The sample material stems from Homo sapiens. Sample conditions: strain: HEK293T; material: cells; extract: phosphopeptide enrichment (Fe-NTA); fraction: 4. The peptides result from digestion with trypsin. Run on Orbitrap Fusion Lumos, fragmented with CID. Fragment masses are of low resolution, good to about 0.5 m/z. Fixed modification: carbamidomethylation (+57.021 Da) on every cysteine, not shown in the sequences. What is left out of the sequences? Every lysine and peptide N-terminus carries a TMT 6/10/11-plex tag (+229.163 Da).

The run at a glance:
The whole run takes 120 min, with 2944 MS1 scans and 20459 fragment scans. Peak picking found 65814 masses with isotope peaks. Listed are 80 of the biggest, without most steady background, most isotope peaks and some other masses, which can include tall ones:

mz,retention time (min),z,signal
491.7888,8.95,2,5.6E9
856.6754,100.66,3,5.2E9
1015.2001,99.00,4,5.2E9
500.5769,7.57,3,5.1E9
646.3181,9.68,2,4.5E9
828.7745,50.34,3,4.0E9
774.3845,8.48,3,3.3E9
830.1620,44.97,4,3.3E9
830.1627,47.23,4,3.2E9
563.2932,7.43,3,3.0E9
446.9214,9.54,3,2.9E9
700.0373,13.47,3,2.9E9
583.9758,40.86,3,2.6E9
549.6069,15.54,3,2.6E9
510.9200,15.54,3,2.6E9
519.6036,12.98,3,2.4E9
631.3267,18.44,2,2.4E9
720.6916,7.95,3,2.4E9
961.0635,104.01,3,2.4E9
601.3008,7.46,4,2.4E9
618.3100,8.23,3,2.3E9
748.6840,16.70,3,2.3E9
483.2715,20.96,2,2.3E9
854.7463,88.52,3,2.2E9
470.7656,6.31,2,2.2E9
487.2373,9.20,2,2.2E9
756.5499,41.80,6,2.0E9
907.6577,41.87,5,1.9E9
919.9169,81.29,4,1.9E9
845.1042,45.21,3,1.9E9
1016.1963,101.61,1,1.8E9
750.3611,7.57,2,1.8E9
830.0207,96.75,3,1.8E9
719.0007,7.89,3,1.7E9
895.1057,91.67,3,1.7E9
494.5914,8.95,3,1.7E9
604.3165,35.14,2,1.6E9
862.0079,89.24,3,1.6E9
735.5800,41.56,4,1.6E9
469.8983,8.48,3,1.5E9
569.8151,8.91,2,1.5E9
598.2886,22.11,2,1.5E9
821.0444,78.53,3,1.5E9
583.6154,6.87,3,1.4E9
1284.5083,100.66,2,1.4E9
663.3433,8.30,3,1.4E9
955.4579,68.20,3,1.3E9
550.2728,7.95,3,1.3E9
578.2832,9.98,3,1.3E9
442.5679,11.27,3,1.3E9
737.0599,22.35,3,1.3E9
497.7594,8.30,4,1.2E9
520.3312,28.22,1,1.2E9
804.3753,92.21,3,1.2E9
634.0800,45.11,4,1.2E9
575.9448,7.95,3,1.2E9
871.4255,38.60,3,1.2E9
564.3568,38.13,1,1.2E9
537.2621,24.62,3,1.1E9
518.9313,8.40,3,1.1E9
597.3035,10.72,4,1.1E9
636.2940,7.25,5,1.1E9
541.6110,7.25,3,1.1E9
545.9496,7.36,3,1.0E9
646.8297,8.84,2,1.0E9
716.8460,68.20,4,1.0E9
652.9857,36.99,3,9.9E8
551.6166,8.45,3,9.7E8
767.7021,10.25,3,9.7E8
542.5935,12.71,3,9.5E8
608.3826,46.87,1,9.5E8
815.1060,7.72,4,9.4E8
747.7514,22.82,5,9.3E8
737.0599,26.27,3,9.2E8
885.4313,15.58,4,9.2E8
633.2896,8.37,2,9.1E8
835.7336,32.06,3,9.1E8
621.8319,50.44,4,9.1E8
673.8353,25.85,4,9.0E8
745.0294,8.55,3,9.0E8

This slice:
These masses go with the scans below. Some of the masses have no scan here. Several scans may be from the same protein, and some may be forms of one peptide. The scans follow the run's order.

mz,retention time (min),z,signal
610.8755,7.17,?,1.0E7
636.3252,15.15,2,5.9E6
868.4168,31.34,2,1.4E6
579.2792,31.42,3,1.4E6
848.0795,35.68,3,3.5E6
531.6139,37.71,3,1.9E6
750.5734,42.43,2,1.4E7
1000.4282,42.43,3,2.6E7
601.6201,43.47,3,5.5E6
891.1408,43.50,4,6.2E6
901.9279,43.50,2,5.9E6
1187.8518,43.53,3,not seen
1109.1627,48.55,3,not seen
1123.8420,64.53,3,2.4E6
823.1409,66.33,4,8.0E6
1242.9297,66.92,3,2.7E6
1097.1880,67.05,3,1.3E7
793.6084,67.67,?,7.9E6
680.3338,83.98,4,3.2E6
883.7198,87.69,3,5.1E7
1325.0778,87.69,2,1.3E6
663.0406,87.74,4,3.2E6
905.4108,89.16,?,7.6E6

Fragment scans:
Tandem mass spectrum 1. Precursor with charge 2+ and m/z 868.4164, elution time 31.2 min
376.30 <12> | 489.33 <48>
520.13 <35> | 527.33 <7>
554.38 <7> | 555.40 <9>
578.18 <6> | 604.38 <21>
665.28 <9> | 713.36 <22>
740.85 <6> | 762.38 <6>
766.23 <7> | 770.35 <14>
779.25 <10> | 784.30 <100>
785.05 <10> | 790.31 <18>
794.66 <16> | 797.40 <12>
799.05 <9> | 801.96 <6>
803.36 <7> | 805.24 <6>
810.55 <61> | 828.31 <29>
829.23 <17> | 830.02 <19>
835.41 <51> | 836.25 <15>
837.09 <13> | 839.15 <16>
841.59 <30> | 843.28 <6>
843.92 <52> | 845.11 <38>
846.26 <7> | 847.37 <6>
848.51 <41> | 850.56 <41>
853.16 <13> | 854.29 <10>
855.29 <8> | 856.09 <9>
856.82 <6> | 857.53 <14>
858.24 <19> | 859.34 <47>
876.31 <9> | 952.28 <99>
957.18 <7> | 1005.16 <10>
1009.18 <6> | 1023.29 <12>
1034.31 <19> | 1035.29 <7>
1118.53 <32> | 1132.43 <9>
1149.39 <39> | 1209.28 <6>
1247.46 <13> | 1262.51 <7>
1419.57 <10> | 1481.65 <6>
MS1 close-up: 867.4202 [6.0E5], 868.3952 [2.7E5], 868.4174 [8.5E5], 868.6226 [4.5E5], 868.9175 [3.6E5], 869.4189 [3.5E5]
Sequences that fit:
1. SNFSNS[Phospho]ADDIK, 95%
Source protein: Chromobox protein homolog 5 (CBX5, P45973)
Assignments:
mz,ion
376.30,y1
489.33,y2
527.33,y7-H2O++
578.18,b3
604.38,y3
665.28,b4
762.38,b5-NH3
779.25,b5
790.31,y5
848.51,b6-H3PO4
859.34,prec-H2O++
1034.31,b8-H3PO4
1035.29,b8-H3PO4 isotope
1132.43,b8
1149.39,b9-H3PO4
1247.46,b9
1262.51,b10-H3PO4
1419.57,y10

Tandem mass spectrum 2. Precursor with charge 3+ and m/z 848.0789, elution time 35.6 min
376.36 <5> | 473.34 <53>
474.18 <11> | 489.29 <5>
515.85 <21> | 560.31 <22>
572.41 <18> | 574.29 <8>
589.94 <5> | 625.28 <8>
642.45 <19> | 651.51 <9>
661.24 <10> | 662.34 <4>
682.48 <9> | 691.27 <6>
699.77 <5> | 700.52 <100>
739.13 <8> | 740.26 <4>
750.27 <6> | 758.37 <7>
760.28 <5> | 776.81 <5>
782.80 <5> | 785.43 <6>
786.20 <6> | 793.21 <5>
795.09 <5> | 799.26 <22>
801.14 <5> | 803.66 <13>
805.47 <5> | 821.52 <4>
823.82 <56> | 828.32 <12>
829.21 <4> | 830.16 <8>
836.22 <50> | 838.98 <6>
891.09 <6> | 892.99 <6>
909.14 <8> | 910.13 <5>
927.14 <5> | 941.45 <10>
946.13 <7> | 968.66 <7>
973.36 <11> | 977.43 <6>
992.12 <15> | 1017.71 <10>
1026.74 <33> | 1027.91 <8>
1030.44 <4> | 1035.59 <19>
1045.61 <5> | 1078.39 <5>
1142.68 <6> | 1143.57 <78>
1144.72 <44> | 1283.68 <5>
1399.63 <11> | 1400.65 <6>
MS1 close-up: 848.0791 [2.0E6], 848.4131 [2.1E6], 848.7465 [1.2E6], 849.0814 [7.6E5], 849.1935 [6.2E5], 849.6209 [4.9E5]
Sequences that fit:
1. SATAPTSQGIPTS[Phospho]DEESTPK, 50%
2. SATAPTSQGIPT[Phospho]SDEESTPK, 40%
Source protein: Inner centromere protein (INCENP, Q9NQS7)
Assignments, taking the likeliest candidate:
mz,ion
376.36,y1
473.34,y2
474.18,y2 isotope
489.29,b3
515.85,b9++
560.31,b4
572.41,b10++
574.29,y3
651.51,y10-H3PO4++
661.24,y4
700.52,y10++
758.37,b6
785.43,y12++
803.66,b14-H2O++
828.32,b15-H3PO4++ or b7-NH3
941.45,b16++
973.36,b8
992.12,y16++
1030.44,b9
1035.59,b18++
1143.57,b10
1144.72,b10 isotope
1399.63,y10
1400.65,y10 isotope

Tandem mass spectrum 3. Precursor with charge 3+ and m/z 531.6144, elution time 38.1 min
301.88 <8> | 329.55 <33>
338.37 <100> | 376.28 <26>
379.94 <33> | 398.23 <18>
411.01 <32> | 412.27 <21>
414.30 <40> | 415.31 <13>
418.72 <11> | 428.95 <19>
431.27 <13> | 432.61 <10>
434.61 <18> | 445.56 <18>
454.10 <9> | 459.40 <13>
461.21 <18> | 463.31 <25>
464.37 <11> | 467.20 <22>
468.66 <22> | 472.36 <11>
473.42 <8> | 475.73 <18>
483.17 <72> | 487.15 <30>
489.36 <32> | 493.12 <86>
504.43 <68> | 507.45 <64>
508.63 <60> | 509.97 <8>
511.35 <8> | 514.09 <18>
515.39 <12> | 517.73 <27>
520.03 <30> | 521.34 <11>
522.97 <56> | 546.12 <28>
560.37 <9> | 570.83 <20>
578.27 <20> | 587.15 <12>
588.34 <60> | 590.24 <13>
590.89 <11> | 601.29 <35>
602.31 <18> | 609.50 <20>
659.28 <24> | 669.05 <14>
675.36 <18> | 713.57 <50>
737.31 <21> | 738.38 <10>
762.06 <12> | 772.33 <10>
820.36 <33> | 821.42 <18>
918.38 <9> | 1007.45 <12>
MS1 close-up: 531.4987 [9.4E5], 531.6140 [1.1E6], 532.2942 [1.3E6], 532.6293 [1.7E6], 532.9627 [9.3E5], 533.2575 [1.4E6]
Sequences that fit:
1. IAPPET[Phospho]PDSK, 99%
Source protein: Insulin-like growth factor 2 mRNA-binding protein 1 (IGF2BP1, Q9NZI8)
Assignments:
mz,ion
338.37,y4++
376.28,y1
379.94,y5-H3PO4++
411.01,b6-H3PO4++
414.30,b2
415.31,b2 isotope
428.95,y5++
459.40,b7-H3PO4++
463.31,y2
483.17,a3
511.35,b3
560.37,b9-H3PO4++ or y3-H2O
578.27,y3
590.24,y8++
609.50,b9++
675.36,y4
737.31,b5
738.38,b5 isotope
918.38,b6

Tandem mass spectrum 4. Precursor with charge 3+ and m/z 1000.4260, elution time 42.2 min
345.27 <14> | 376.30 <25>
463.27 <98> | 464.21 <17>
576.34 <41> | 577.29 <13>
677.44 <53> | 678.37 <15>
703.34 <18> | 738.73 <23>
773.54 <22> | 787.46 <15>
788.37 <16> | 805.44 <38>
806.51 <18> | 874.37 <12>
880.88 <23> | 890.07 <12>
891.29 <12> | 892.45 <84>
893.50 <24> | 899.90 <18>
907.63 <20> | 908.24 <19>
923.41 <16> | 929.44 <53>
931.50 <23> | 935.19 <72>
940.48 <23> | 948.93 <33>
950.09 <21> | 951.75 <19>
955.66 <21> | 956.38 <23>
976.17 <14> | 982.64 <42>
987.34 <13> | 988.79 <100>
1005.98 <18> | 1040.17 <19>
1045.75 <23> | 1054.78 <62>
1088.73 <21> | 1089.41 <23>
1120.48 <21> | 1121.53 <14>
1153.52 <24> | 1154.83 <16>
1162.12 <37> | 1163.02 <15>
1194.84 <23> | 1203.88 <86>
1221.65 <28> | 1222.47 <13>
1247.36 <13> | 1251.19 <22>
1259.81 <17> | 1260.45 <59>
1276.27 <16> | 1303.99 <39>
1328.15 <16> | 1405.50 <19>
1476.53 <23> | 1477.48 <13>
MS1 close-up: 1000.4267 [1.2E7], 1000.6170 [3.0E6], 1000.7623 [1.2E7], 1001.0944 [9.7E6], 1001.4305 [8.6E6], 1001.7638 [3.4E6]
Sequences that fit:
1. DSHS[Phospho]S[Phospho]EEDEASSQTDLSQTISK, 35%
2. DS[Phospho]HSS[Phospho]EEDEASSQTDLSQTISK, 25%
3. DS[Phospho]HS[Phospho]SEEDEASSQTDLSQTISK, 25%
Source protein: Torsin-1A-interacting protein 1 (TOR1AIP1, Q5JTV8)
Assignments, taking the likeliest candidate:
mz,ion
345.27,b1
376.30,y1
463.27,y2
464.21,y2 isotope
576.34,y3
577.29,y3 isotope
677.44,y4
678.37,y4 isotope
703.34,b9++
738.73,b10++
787.46,y5-H2O
805.44,y5
806.51,y5 isotope
880.88,b13-H2O++
890.07,b13++
891.29,b14-H3PO4++
892.45,y6
893.50,y6 isotope
931.50,b14-H2O++
940.48,b14++
948.93,b15-H3PO4++
988.79,b15-H2O++
1040.17,y17-H2O++
1054.78,b16++
1120.48,y8
1121.53,y8 isotope
1162.12,b18++
1203.88,b19-H2O++ or b19-NH3++
1221.65,y9
1222.47,y9 isotope
1260.45,b20-H2O++ or b20-NH3++
1276.27,b8
1303.99,b21-H2O++ or b21-NH3++
1328.15,y21++
1405.50,b9
1476.53,b10
1477.48,b10 isotope

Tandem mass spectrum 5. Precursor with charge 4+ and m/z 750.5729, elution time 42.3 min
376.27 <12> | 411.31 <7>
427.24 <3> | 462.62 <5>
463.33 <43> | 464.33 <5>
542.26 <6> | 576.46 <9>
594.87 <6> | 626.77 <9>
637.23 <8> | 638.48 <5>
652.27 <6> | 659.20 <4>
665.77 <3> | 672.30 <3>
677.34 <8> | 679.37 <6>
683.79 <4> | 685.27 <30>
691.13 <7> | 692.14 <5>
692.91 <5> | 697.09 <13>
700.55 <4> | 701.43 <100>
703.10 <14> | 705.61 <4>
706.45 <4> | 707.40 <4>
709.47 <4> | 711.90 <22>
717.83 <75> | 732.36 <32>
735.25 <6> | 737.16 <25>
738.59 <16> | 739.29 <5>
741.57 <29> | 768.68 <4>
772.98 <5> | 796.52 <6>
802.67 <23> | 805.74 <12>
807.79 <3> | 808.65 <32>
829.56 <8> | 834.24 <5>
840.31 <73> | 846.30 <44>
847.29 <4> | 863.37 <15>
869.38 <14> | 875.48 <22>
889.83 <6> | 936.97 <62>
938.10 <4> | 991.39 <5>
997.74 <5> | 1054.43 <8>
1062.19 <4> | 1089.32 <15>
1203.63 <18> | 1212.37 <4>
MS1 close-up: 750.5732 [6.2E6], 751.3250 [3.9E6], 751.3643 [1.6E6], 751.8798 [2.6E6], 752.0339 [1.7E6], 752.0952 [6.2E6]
Sequences that fit:
1. DSHS[Phospho]S[Phospho]EEDEASSQTDLSQTISK, 20%
2. DS[Phospho]HSS[Phospho]EEDEASSQTDLSQTISK, 20%
3. DS[Phospho]HS[Phospho]SEEDEASSQTDLSQTISK, 15%
4. DS[Phospho]HSSEEDEASS[Phospho]QTDLSQTISK, 5%
Source protein: Torsin-1A-interacting protein 1 (TOR1AIP1, Q5JTV8), if the peptide is right
Assignments, taking the likeliest candidate:
mz,ion
376.27,y1
463.33,y2
464.33,y2 isotope
576.46,y3
638.48,b4-H3PO4
677.34,y4
805.74,y5
875.48,y6-NH3 or a5
889.83,b13++
1054.43,b16++
1089.32,b17-H2O++ or b17-NH3++
1203.63,b19-H2O++ or y9-H2O

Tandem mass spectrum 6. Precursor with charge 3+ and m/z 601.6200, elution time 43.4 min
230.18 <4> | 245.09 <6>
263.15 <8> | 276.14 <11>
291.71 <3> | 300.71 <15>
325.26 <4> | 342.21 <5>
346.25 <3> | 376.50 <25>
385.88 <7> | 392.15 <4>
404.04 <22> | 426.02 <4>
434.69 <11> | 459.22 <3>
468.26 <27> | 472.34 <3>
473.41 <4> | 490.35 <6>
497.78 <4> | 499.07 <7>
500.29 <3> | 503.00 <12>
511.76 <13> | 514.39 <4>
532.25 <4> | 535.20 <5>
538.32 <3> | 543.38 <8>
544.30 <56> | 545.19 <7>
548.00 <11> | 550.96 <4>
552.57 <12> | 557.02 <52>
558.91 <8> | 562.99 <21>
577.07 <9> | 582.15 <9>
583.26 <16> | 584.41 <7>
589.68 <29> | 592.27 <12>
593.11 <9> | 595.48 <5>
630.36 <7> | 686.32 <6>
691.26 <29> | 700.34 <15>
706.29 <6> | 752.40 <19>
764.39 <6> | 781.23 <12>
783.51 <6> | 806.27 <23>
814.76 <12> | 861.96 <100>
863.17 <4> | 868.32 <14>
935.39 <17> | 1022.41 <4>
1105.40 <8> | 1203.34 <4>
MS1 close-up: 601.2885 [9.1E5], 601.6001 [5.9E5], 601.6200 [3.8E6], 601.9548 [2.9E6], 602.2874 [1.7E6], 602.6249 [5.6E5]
Sequences that fit:
1. GSGIFDEST[Phospho]PVQTR, 99%
Source protein: Jupiter microtubule associated homolog 2 (JPT2, Q9H910)
Assignments:
mz,ion
276.14,y2
300.71,y5++
342.21,y6-H3PO4++
404.04,y3
434.69,y7++
459.22,b7-H2O++
468.26,b7++
499.07,y8++
511.76,b8++
544.30,b4
545.19,b4 isotope
557.02,y9++
582.15,y5-H2O
583.26,y5-NH3
584.41,y5-NH3 isotope
630.36,y10++
691.26,b5
700.34,b11++
706.29,y12-H2O++
781.23,y6
806.27,b6
814.76,b13++
868.32,y7
935.39,b7
1022.41,b8
1105.40,b9-H3PO4
1203.34,b9

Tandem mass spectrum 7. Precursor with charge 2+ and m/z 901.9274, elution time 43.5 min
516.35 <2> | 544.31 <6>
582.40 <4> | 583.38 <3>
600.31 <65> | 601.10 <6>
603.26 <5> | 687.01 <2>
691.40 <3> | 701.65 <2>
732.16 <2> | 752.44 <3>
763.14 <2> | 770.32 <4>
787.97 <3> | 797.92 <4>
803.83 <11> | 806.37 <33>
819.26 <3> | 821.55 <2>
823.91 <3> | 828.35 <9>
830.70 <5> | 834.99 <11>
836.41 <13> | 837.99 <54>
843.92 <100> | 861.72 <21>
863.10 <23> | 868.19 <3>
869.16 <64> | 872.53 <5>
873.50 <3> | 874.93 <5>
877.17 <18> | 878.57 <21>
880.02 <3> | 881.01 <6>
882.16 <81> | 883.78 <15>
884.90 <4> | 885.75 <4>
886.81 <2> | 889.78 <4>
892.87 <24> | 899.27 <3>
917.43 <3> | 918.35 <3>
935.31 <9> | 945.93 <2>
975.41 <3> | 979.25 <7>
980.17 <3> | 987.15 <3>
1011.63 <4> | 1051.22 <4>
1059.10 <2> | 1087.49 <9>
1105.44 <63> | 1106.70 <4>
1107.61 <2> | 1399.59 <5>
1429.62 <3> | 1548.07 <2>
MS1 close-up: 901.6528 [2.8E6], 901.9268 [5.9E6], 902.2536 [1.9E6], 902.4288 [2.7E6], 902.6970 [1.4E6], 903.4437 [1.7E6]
The same neutral mass as scan 6, in a different charge state and at about the same time. A modification may sit on another residue here, which would move the fragments between the two sites. Shared peaks include that scan's b4, b5, b6 and b7.
Sequences that fit:
1. GSGIFDES[Phospho]TPVQTR, 55%
2. GSGIFDEST[Phospho]PVQTR, 40%
Source protein: Jupiter microtubule associated homolog 2 (JPT2, Q9H910)
Assignments, taking the likeliest candidate:
mz,ion
516.35,a4
544.31,b4
582.40,y5-H2O
600.31,y5
691.40,b5
770.32,y7-H3PO4
806.37,b6
892.87,prec-H2O++
917.43,b7-H2O
935.31,b7
1105.44,b9-H3PO4
1399.59,b11

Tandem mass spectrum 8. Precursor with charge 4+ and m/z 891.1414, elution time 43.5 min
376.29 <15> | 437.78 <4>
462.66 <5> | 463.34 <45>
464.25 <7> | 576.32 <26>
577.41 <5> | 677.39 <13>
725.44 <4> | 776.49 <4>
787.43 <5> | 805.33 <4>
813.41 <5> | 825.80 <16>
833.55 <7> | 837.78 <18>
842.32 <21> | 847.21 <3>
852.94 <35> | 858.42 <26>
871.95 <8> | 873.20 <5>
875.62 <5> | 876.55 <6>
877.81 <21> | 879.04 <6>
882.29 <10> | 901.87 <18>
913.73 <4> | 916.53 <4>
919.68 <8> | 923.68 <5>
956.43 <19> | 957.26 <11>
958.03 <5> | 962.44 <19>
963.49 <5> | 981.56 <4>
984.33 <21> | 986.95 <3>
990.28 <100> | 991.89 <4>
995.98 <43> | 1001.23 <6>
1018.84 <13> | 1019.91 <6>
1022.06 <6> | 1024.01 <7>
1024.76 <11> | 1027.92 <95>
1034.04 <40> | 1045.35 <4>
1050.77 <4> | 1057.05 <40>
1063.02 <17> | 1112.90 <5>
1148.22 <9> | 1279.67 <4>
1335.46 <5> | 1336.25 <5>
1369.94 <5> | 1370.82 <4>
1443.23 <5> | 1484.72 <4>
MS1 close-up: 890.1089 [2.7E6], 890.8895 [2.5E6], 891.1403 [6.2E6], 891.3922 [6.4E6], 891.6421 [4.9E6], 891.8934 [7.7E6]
Sequences that fit: unassigned

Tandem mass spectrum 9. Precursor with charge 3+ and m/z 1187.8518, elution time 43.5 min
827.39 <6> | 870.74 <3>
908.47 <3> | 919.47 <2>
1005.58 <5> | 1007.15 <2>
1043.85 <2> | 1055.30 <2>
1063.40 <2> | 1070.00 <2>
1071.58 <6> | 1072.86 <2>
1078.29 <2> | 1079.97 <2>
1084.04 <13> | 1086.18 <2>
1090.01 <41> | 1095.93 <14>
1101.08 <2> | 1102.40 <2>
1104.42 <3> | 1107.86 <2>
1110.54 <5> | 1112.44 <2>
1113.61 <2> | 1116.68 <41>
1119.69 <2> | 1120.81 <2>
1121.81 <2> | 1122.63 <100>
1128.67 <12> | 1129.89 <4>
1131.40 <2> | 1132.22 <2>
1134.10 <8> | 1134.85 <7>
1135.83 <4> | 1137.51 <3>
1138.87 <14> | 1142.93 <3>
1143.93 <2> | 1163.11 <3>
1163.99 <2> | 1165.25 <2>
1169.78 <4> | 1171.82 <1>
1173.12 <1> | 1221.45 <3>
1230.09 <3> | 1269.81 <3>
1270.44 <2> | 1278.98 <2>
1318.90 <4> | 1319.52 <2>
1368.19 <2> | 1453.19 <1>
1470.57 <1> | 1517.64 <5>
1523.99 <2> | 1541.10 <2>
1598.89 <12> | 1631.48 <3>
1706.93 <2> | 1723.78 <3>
Sequences that fit:
1. RGLRDS[Phospho]HS[Phospho]S[Phospho]EEDEASSQTDLSQTISK, 45%
2. RGLRDS[Phospho]HS[Phospho]SEEDEAS[Phospho]SQTDLSQTISK, 5%
3. RGLRDS[Phospho]HSS[Phospho]EEDEAS[Phospho]SQTDLSQTISK, 5%
Source protein: Torsin-1A-interacting protein 1 (TOR1AIP1, Q5JTV8), if the peptide is right
Assignments, taking the likeliest candidate:
mz,ion
827.39,b5
870.74,b12-H3PO4++
1005.58,y7
1113.61,b7-H2O
1131.40,b7
1230.09,b19-H3PO4++
1278.98,b19++
1318.90,y21-H3PO4++

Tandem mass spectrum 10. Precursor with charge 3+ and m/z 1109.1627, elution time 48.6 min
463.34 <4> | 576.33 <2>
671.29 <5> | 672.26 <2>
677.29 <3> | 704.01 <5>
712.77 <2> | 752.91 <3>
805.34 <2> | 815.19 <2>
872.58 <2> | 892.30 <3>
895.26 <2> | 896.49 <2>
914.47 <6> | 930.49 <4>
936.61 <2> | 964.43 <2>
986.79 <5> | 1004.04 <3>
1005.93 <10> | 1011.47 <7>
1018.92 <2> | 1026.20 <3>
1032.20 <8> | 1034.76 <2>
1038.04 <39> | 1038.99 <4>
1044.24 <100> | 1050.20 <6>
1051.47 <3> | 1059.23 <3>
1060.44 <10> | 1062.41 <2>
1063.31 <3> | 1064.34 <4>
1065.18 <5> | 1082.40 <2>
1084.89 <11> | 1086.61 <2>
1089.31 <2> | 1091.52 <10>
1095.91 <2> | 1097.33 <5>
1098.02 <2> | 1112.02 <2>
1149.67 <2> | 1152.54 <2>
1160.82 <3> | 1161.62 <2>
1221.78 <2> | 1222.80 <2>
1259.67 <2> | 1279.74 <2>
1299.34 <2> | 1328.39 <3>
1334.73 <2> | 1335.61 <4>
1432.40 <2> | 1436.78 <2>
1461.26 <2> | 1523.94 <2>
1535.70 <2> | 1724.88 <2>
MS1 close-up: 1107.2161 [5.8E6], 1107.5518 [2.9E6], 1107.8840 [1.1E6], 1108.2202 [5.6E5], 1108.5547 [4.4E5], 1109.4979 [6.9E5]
Sequences that fit:
1. GLRDSHS[Phospho]SEEDEAS[Phospho]SQTDLSQTISK, 35%
2. GLRDS[Phospho]HSSEEDEAS[Phospho]SQTDLSQTISK, 30%
3. GLRDSHSS[Phospho]EEDEAS[Phospho]SQTDLSQTISK, 20%
4. GLRDSHS[Phospho]S[Phospho]EEDEASSQTDLSQTISK, 5%
Source protein: Torsin-1A-interacting protein 1 (TOR1AIP1, Q5JTV8)
Assignments, taking the likeliest candidate:
mz,ion
463.34,y2
671.29,b4
672.26,b4 isotope
677.29,y4
712.77,b11-H3PO4++
805.34,y5
892.30,y6
896.49,b14-H3PO4++
964.43,b7-H3PO4
1004.04,b16-H3PO4++
1005.93,y7
1051.47,b8-H3PO4
1160.82,b18++
1221.78,y9
1222.80,y9 isotope

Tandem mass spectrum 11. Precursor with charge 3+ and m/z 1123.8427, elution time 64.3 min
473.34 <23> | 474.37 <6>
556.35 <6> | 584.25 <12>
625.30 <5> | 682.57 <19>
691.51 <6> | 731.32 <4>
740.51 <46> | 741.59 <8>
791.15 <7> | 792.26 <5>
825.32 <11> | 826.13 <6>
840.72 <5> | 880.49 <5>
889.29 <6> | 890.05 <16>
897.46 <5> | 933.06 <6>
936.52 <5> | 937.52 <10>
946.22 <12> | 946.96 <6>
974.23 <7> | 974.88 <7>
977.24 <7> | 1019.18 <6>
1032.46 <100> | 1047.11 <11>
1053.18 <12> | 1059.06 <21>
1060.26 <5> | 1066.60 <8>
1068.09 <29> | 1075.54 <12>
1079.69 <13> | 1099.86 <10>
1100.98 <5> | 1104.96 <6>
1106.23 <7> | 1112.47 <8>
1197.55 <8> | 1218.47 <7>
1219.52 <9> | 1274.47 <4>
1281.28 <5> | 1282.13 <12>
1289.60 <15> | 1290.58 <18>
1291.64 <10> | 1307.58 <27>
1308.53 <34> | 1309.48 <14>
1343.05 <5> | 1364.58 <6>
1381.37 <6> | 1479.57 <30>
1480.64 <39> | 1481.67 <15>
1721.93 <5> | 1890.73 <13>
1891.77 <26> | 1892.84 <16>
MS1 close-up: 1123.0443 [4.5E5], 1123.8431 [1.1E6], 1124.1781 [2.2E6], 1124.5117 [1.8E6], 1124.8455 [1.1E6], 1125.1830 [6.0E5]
Sequences that fit:
1. TLS[Phospho]PTPASATAPTSQGIPTS[Phospho]DEEST[Phospho]PK, 50%
2. TLSPT[Phospho]PASATAPTSQGIPTS[Phospho]DEEST[Phospho]PK, 20%
3. TLSPTPAS[Phospho]ATAPTSQGIPTS[Phospho]DEEST[Phospho]PK, 15%
4. T[Phospho]LSPTPASATAPTSQGIPTS[Phospho]DEEST[Phospho]PK, 5%
Source protein: Inner centromere protein (INCENP, Q9NQS7)
Assignments, taking the likeliest candidate:
mz,ion
473.34,y2
474.37,y2 isotope
556.35,y3-H3PO4
740.51,y10++
825.32,y12++
933.06,y14++
946.22,b17++
1079.69,b20-H3PO4++
1218.47,b10-H2O
1289.60,b11-H2O
1307.58,b11
1364.58,y9-H2O
1479.57,y10
1890.73,b17

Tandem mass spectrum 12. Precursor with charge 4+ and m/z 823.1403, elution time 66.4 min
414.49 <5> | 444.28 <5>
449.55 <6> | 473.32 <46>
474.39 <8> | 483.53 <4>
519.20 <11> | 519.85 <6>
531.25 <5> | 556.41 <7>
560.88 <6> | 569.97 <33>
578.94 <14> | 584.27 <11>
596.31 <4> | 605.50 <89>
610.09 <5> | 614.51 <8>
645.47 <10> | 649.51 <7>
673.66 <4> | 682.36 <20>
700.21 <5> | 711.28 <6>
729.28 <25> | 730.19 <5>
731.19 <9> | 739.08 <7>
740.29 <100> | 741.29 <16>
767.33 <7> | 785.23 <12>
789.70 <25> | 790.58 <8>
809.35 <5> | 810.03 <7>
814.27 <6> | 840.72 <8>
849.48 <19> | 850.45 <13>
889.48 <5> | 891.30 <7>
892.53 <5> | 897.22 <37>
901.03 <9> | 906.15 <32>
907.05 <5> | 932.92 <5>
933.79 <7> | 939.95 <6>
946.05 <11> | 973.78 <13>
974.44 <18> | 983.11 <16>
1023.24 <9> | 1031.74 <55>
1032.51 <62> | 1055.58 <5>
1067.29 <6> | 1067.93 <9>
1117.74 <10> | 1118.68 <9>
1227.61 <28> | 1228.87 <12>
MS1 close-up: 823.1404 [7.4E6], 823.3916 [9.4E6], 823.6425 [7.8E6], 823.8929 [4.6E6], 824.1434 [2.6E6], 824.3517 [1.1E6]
Sequences that fit:
1. TLSPTPASATAPTSQGIPTS[Phospho]DEEST[Phospho]PK, 50%
2. TLSPTPASATAPTSQGIPT[Phospho]SDEEST[Phospho]PK, 20%
3. TLSPTPASATAPTSQGIPTS[Phospho]DEES[Phospho]TPK, 10%
4. TLSPTPASATAPTSQGIPTSDEES[Phospho]T[Phospho]PK, 5%
Source protein: Inner centromere protein (INCENP, Q9NQS7)
Assignments, taking the likeliest candidate:
mz,ion
444.28,b2
473.32,y2
474.39,y2 isotope
531.25,b3
556.41,y3-H3PO4
578.94,b10++
614.51,b11++
711.28,b5-H2O
729.28,b5
730.19,b5 isotope
740.29,y10++
849.48,b16++
889.48,y13++
897.22,b17-H2O++ or b7
906.15,b17++
932.92,y14++
974.44,y15-H2O++
983.11,y16-H3PO4++ or y15++
1031.74,y16++
1055.58,b9
1067.93,y17++
1117.74,y18++
1227.61,b11

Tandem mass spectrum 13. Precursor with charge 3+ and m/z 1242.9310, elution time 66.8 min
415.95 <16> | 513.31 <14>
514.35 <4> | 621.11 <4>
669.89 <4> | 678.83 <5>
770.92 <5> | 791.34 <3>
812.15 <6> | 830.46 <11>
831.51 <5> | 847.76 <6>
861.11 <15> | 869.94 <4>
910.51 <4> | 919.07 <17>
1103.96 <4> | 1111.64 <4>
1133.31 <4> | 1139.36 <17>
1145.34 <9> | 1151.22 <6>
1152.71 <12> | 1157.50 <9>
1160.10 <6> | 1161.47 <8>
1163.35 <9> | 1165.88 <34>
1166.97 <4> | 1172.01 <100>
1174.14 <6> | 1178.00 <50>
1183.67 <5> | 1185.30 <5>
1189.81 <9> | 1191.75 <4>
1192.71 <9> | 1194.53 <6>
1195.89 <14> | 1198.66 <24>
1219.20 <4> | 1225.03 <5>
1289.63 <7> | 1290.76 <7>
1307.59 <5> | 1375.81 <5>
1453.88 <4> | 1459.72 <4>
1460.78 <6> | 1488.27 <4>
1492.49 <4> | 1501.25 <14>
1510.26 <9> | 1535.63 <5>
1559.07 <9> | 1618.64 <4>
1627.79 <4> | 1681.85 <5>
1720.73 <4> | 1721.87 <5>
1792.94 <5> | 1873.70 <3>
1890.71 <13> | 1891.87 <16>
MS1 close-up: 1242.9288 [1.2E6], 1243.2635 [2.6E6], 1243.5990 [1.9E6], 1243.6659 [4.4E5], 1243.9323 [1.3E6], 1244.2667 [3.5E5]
Sequences that fit:
1. TLS[Phospho]PTPASATAPTSQGIPTS[Phospho]DEEST[Phospho]PKK, 40%
2. TLS[Phospho]PTPASATAPTSQGIPT[Phospho]SDEEST[Phospho]PKK, 20%
3. TLS[Phospho]PTPASATAPTSQGIPTSDEES[Phospho]T[Phospho]PKK, 15%
4. TLS[Phospho]PTPASATAPTSQGIPT[Phospho]SDEES[Phospho]TPKK, 5%
Source protein: Inner centromere protein (INCENP, Q9NQS7)
Assignments, taking the likeliest candidate:
mz,ion
415.95,y3++
513.31,b3-H3PO4
514.35,b3-H3PO4 isotope
678.83,y7++
770.92,y9-H3PO4++
791.34,b5-H2O
812.15,b15-H3PO4++
830.46,y3
831.51,y3 isotope
861.11,b15++
869.94,y11-H3PO4++
919.07,y11++
1111.64,y15++
1289.63,b11-H2O
1307.59,b11
1375.81,y21++
1453.88,y8-H2O
1459.72,y23++
1501.25,y24-H2O++
1510.26,y24++
1559.07,y25++
1720.73,b15
1721.87,y10-H2O
1792.94,b17-H3PO4
1890.71,b17
1891.87,b17 isotope

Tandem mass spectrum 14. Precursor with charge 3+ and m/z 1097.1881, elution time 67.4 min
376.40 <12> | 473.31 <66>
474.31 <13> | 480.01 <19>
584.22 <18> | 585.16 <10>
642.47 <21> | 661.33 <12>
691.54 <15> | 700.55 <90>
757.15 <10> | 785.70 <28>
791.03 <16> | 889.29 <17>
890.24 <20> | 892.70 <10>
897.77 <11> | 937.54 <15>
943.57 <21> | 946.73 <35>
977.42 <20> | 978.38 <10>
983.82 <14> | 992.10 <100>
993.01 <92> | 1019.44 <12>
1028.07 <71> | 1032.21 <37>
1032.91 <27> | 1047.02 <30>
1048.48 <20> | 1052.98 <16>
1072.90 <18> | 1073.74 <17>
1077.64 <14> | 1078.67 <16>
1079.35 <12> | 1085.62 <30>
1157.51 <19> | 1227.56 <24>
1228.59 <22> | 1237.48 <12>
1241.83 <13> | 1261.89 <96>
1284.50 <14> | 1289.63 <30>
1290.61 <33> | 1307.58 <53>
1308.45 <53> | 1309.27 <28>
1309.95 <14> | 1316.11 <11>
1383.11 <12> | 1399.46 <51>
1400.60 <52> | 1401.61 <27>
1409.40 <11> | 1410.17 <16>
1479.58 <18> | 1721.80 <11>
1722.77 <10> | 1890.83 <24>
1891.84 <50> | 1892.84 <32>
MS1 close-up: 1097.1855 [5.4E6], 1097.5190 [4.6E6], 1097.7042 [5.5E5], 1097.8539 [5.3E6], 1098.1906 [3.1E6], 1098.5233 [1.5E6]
Sequences that fit:
1. TLS[Phospho]PTPASATAPTSQGIPTS[Phospho]DEESTPK, 30%
2. TLSPT[Phospho]PASATAPTSQGIPTS[Phospho]DEESTPK, 15%
3. TLS[Phospho]PTPASATAPTSQGIPT[Phospho]SDEESTPK, 10%
4. TLS[Phospho]PTPASATAPTSQGIPTSDEEST[Phospho]PK, 5%
Source protein: Inner centromere protein (INCENP, Q9NQS7), if the peptide is right
Assignments, taking the likeliest candidate:
mz,ion
376.40,y1
473.31,y2
474.31,y2 isotope
661.33,y4
700.55,y10++
889.29,b16++
892.70,y14++
943.57,y15++
977.42,b7
978.38,b7 isotope
992.10,y16++
1079.35,b20-H3PO4++
1157.51,y20++
1284.50,y9-H2O
1289.63,b11-H2O
1307.58,b11
1308.45,b11 isotope
1309.95,b24-H3PO4++
1399.46,y10
1409.40,b25++
1890.83,b17

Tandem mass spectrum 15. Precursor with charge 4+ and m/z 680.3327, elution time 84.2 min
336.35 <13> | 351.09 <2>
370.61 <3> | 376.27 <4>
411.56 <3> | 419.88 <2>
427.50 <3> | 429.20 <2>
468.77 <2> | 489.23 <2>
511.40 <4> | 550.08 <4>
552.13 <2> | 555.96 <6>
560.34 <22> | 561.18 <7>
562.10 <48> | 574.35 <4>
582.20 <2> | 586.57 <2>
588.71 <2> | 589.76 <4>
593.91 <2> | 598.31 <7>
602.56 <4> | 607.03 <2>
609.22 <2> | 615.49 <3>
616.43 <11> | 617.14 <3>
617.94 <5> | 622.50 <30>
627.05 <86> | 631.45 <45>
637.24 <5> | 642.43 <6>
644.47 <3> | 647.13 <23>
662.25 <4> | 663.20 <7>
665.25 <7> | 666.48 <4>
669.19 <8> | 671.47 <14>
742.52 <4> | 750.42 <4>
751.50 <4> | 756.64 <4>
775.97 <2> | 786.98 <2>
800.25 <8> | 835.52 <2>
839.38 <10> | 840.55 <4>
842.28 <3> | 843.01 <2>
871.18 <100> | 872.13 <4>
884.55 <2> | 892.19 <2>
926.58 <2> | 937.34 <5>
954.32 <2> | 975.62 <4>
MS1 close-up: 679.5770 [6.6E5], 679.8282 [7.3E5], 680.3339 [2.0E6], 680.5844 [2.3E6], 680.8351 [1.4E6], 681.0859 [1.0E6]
Sequences that fit:
1. TAPVAST[Phospho]PSST[Phospho]PIPALS[Phospho]PPTK, 30%
2. TAPVASTPS[Phospho]ST[Phospho]PIPALS[Phospho]PPTK, 25%
3. TAPVAS[Phospho]TPSST[Phospho]PIPALS[Phospho]PPTK, 10%
4. TAPVAST[Phospho]PSS[Phospho]TPIPALS[Phospho]PPTK, 10%
Source protein: Pogo transposable element with ZNF domain (POGZ, Q7Z3K3), if the peptide is right
Assignments, taking the likeliest candidate:
mz,ion
336.35,y4++
376.27,y1
560.34,y8++
574.35,y3
598.31,b4
616.43,y10-H3PO4++
669.19,b5
671.47,y4
839.38,b7-H3PO4
840.55,b7-H3PO4 isotope
937.34,b7

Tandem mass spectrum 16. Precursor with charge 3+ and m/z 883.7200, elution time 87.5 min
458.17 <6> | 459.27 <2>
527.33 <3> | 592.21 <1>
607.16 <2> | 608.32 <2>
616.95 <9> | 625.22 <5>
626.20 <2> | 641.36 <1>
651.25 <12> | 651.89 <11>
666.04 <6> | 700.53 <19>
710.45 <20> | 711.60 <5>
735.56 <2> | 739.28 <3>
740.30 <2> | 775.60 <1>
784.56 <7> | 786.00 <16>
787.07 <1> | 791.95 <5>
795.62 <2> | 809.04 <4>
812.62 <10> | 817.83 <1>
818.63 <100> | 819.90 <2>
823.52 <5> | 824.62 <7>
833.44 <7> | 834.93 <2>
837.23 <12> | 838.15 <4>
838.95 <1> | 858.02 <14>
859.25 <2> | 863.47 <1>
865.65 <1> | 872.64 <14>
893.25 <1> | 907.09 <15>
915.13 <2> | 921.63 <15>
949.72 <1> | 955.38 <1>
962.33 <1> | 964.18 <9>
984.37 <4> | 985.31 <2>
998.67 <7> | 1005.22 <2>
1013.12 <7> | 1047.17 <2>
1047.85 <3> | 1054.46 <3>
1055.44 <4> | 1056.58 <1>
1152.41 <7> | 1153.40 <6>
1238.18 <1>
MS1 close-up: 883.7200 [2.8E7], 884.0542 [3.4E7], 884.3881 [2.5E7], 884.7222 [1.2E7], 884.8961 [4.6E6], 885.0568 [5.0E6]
Sequences that fit:
1. IAQVS[Phospho]PGPRDS[Phospho]PAFPDS[Phospho]PWR, 95%
Source protein: Inner centromere protein (INCENP, Q9NQS7)
Assignments:
mz,ion
458.17,y3
459.27,y3 isotope
527.33,y4-H3PO4
616.95,b10-H3PO4++
625.22,y4
626.20,y4 isotope
651.25,y10-H2O++
666.04,b10++
700.53,b11-H3PO4++
710.45,b5-H3PO4
711.60,b5-H3PO4 isotope
739.28,y6-H3PO4
784.56,b13-H3PO4++
833.44,b13++
837.23,y6
838.15,y6 isotope
858.02,b14-H3PO4++
872.64,y14++ or y15-H3PO4++
907.09,b14++
921.63,y15++
964.18,b16-H3PO4++
984.37,y7
985.31,y7 isotope
1013.12,b16++
1055.44,y8
1056.58,y8 isotope
1152.41,y9
1153.40,y9 isotope

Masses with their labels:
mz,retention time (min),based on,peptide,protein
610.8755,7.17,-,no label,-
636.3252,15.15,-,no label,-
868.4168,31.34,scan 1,SNFSNS[Phospho]ADDIK,CBX5
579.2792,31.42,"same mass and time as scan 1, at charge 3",SNFSNS[Phospho]ADDIK,CBX5
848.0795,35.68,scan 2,SATAPTSQGIPTS[Phospho]DEESTPK (site uncertain),INCENP
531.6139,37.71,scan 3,IAPPET[Phospho]PDSK,IGF2BP1
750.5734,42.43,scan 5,DSHS[Phospho]S[Phospho]EEDEASSQTDLSQTISK (only a guess),"TOR1AIP1, if the peptide is right"
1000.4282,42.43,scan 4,DSHS[Phospho]S[Phospho]EEDEASSQTDLSQTISK (site uncertain),TOR1AIP1
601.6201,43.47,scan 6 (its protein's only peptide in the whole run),GSGIFDEST[Phospho]PVQTR,JPT2 (rests on one peptide)
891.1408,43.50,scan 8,no label,-
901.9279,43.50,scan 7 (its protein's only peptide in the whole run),GSGIFDES[Phospho]TPVQTR (site uncertain),JPT2 (rests on one peptide)
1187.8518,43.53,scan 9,RGLRDS[Phospho]HS[Phospho]S[Phospho]EEDEASSQTDLSQTISK (only a guess),"TOR1AIP1, if the peptide is right"
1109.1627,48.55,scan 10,GLRDSHS[Phospho]SEEDEAS[Phospho]SQTDLSQTISK (site uncertain),TOR1AIP1
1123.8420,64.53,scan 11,TLS[Phospho]PTPASATAPTSQGIPTS[Phospho]DEEST[Phospho]PK (site uncertain),INCENP
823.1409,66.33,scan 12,TLSPTPASATAPTSQGIPTS[Phospho]DEEST[Phospho]PK (site uncertain),INCENP
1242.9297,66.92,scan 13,TLS[Phospho]PTPASATAPTSQGIPTS[Phospho]DEEST[Phospho]PKK (site uncertain),INCENP
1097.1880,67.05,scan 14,TLS[Phospho]PTPASATAPTSQGIPTS[Phospho]DEESTPK (only a guess),"INCENP, if the peptide is right"
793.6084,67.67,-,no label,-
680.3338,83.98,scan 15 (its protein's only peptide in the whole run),TAPVAST[Phospho]PSST[Phospho]PIPALS[Phospho]PPTK (only a guess),"POGZ, if the peptide is right (rests on one peptide)"
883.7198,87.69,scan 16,IAQVS[Phospho]PGPRDS[Phospho]PAFPDS[Phospho]PWR,INCENP
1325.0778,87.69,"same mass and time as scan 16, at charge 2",IAQVS[Phospho]PGPRDS[Phospho]PAFPDS[Phospho]PWR,INCENP
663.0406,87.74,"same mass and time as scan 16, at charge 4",IAQVS[Phospho]PGPRDS[Phospho]PAFPDS[Phospho]PWR,INCENP
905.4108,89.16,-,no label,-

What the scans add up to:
- Scans 2, 11, 12, 13 and 16: 4 peptides of Inner centromere protein (INCENP, Q9NQS7). These scans cover residues 195-222 and 259-278 of its 918 residues. Scan 14 may belong here too.
- Scans 4 and 10: 2 peptides of Torsin-1A-interacting protein 1 (TOR1AIP1, Q5JTV8). These scans cover residues 150-174 of its 583 residues. Scans 5 and 9 may belong here too.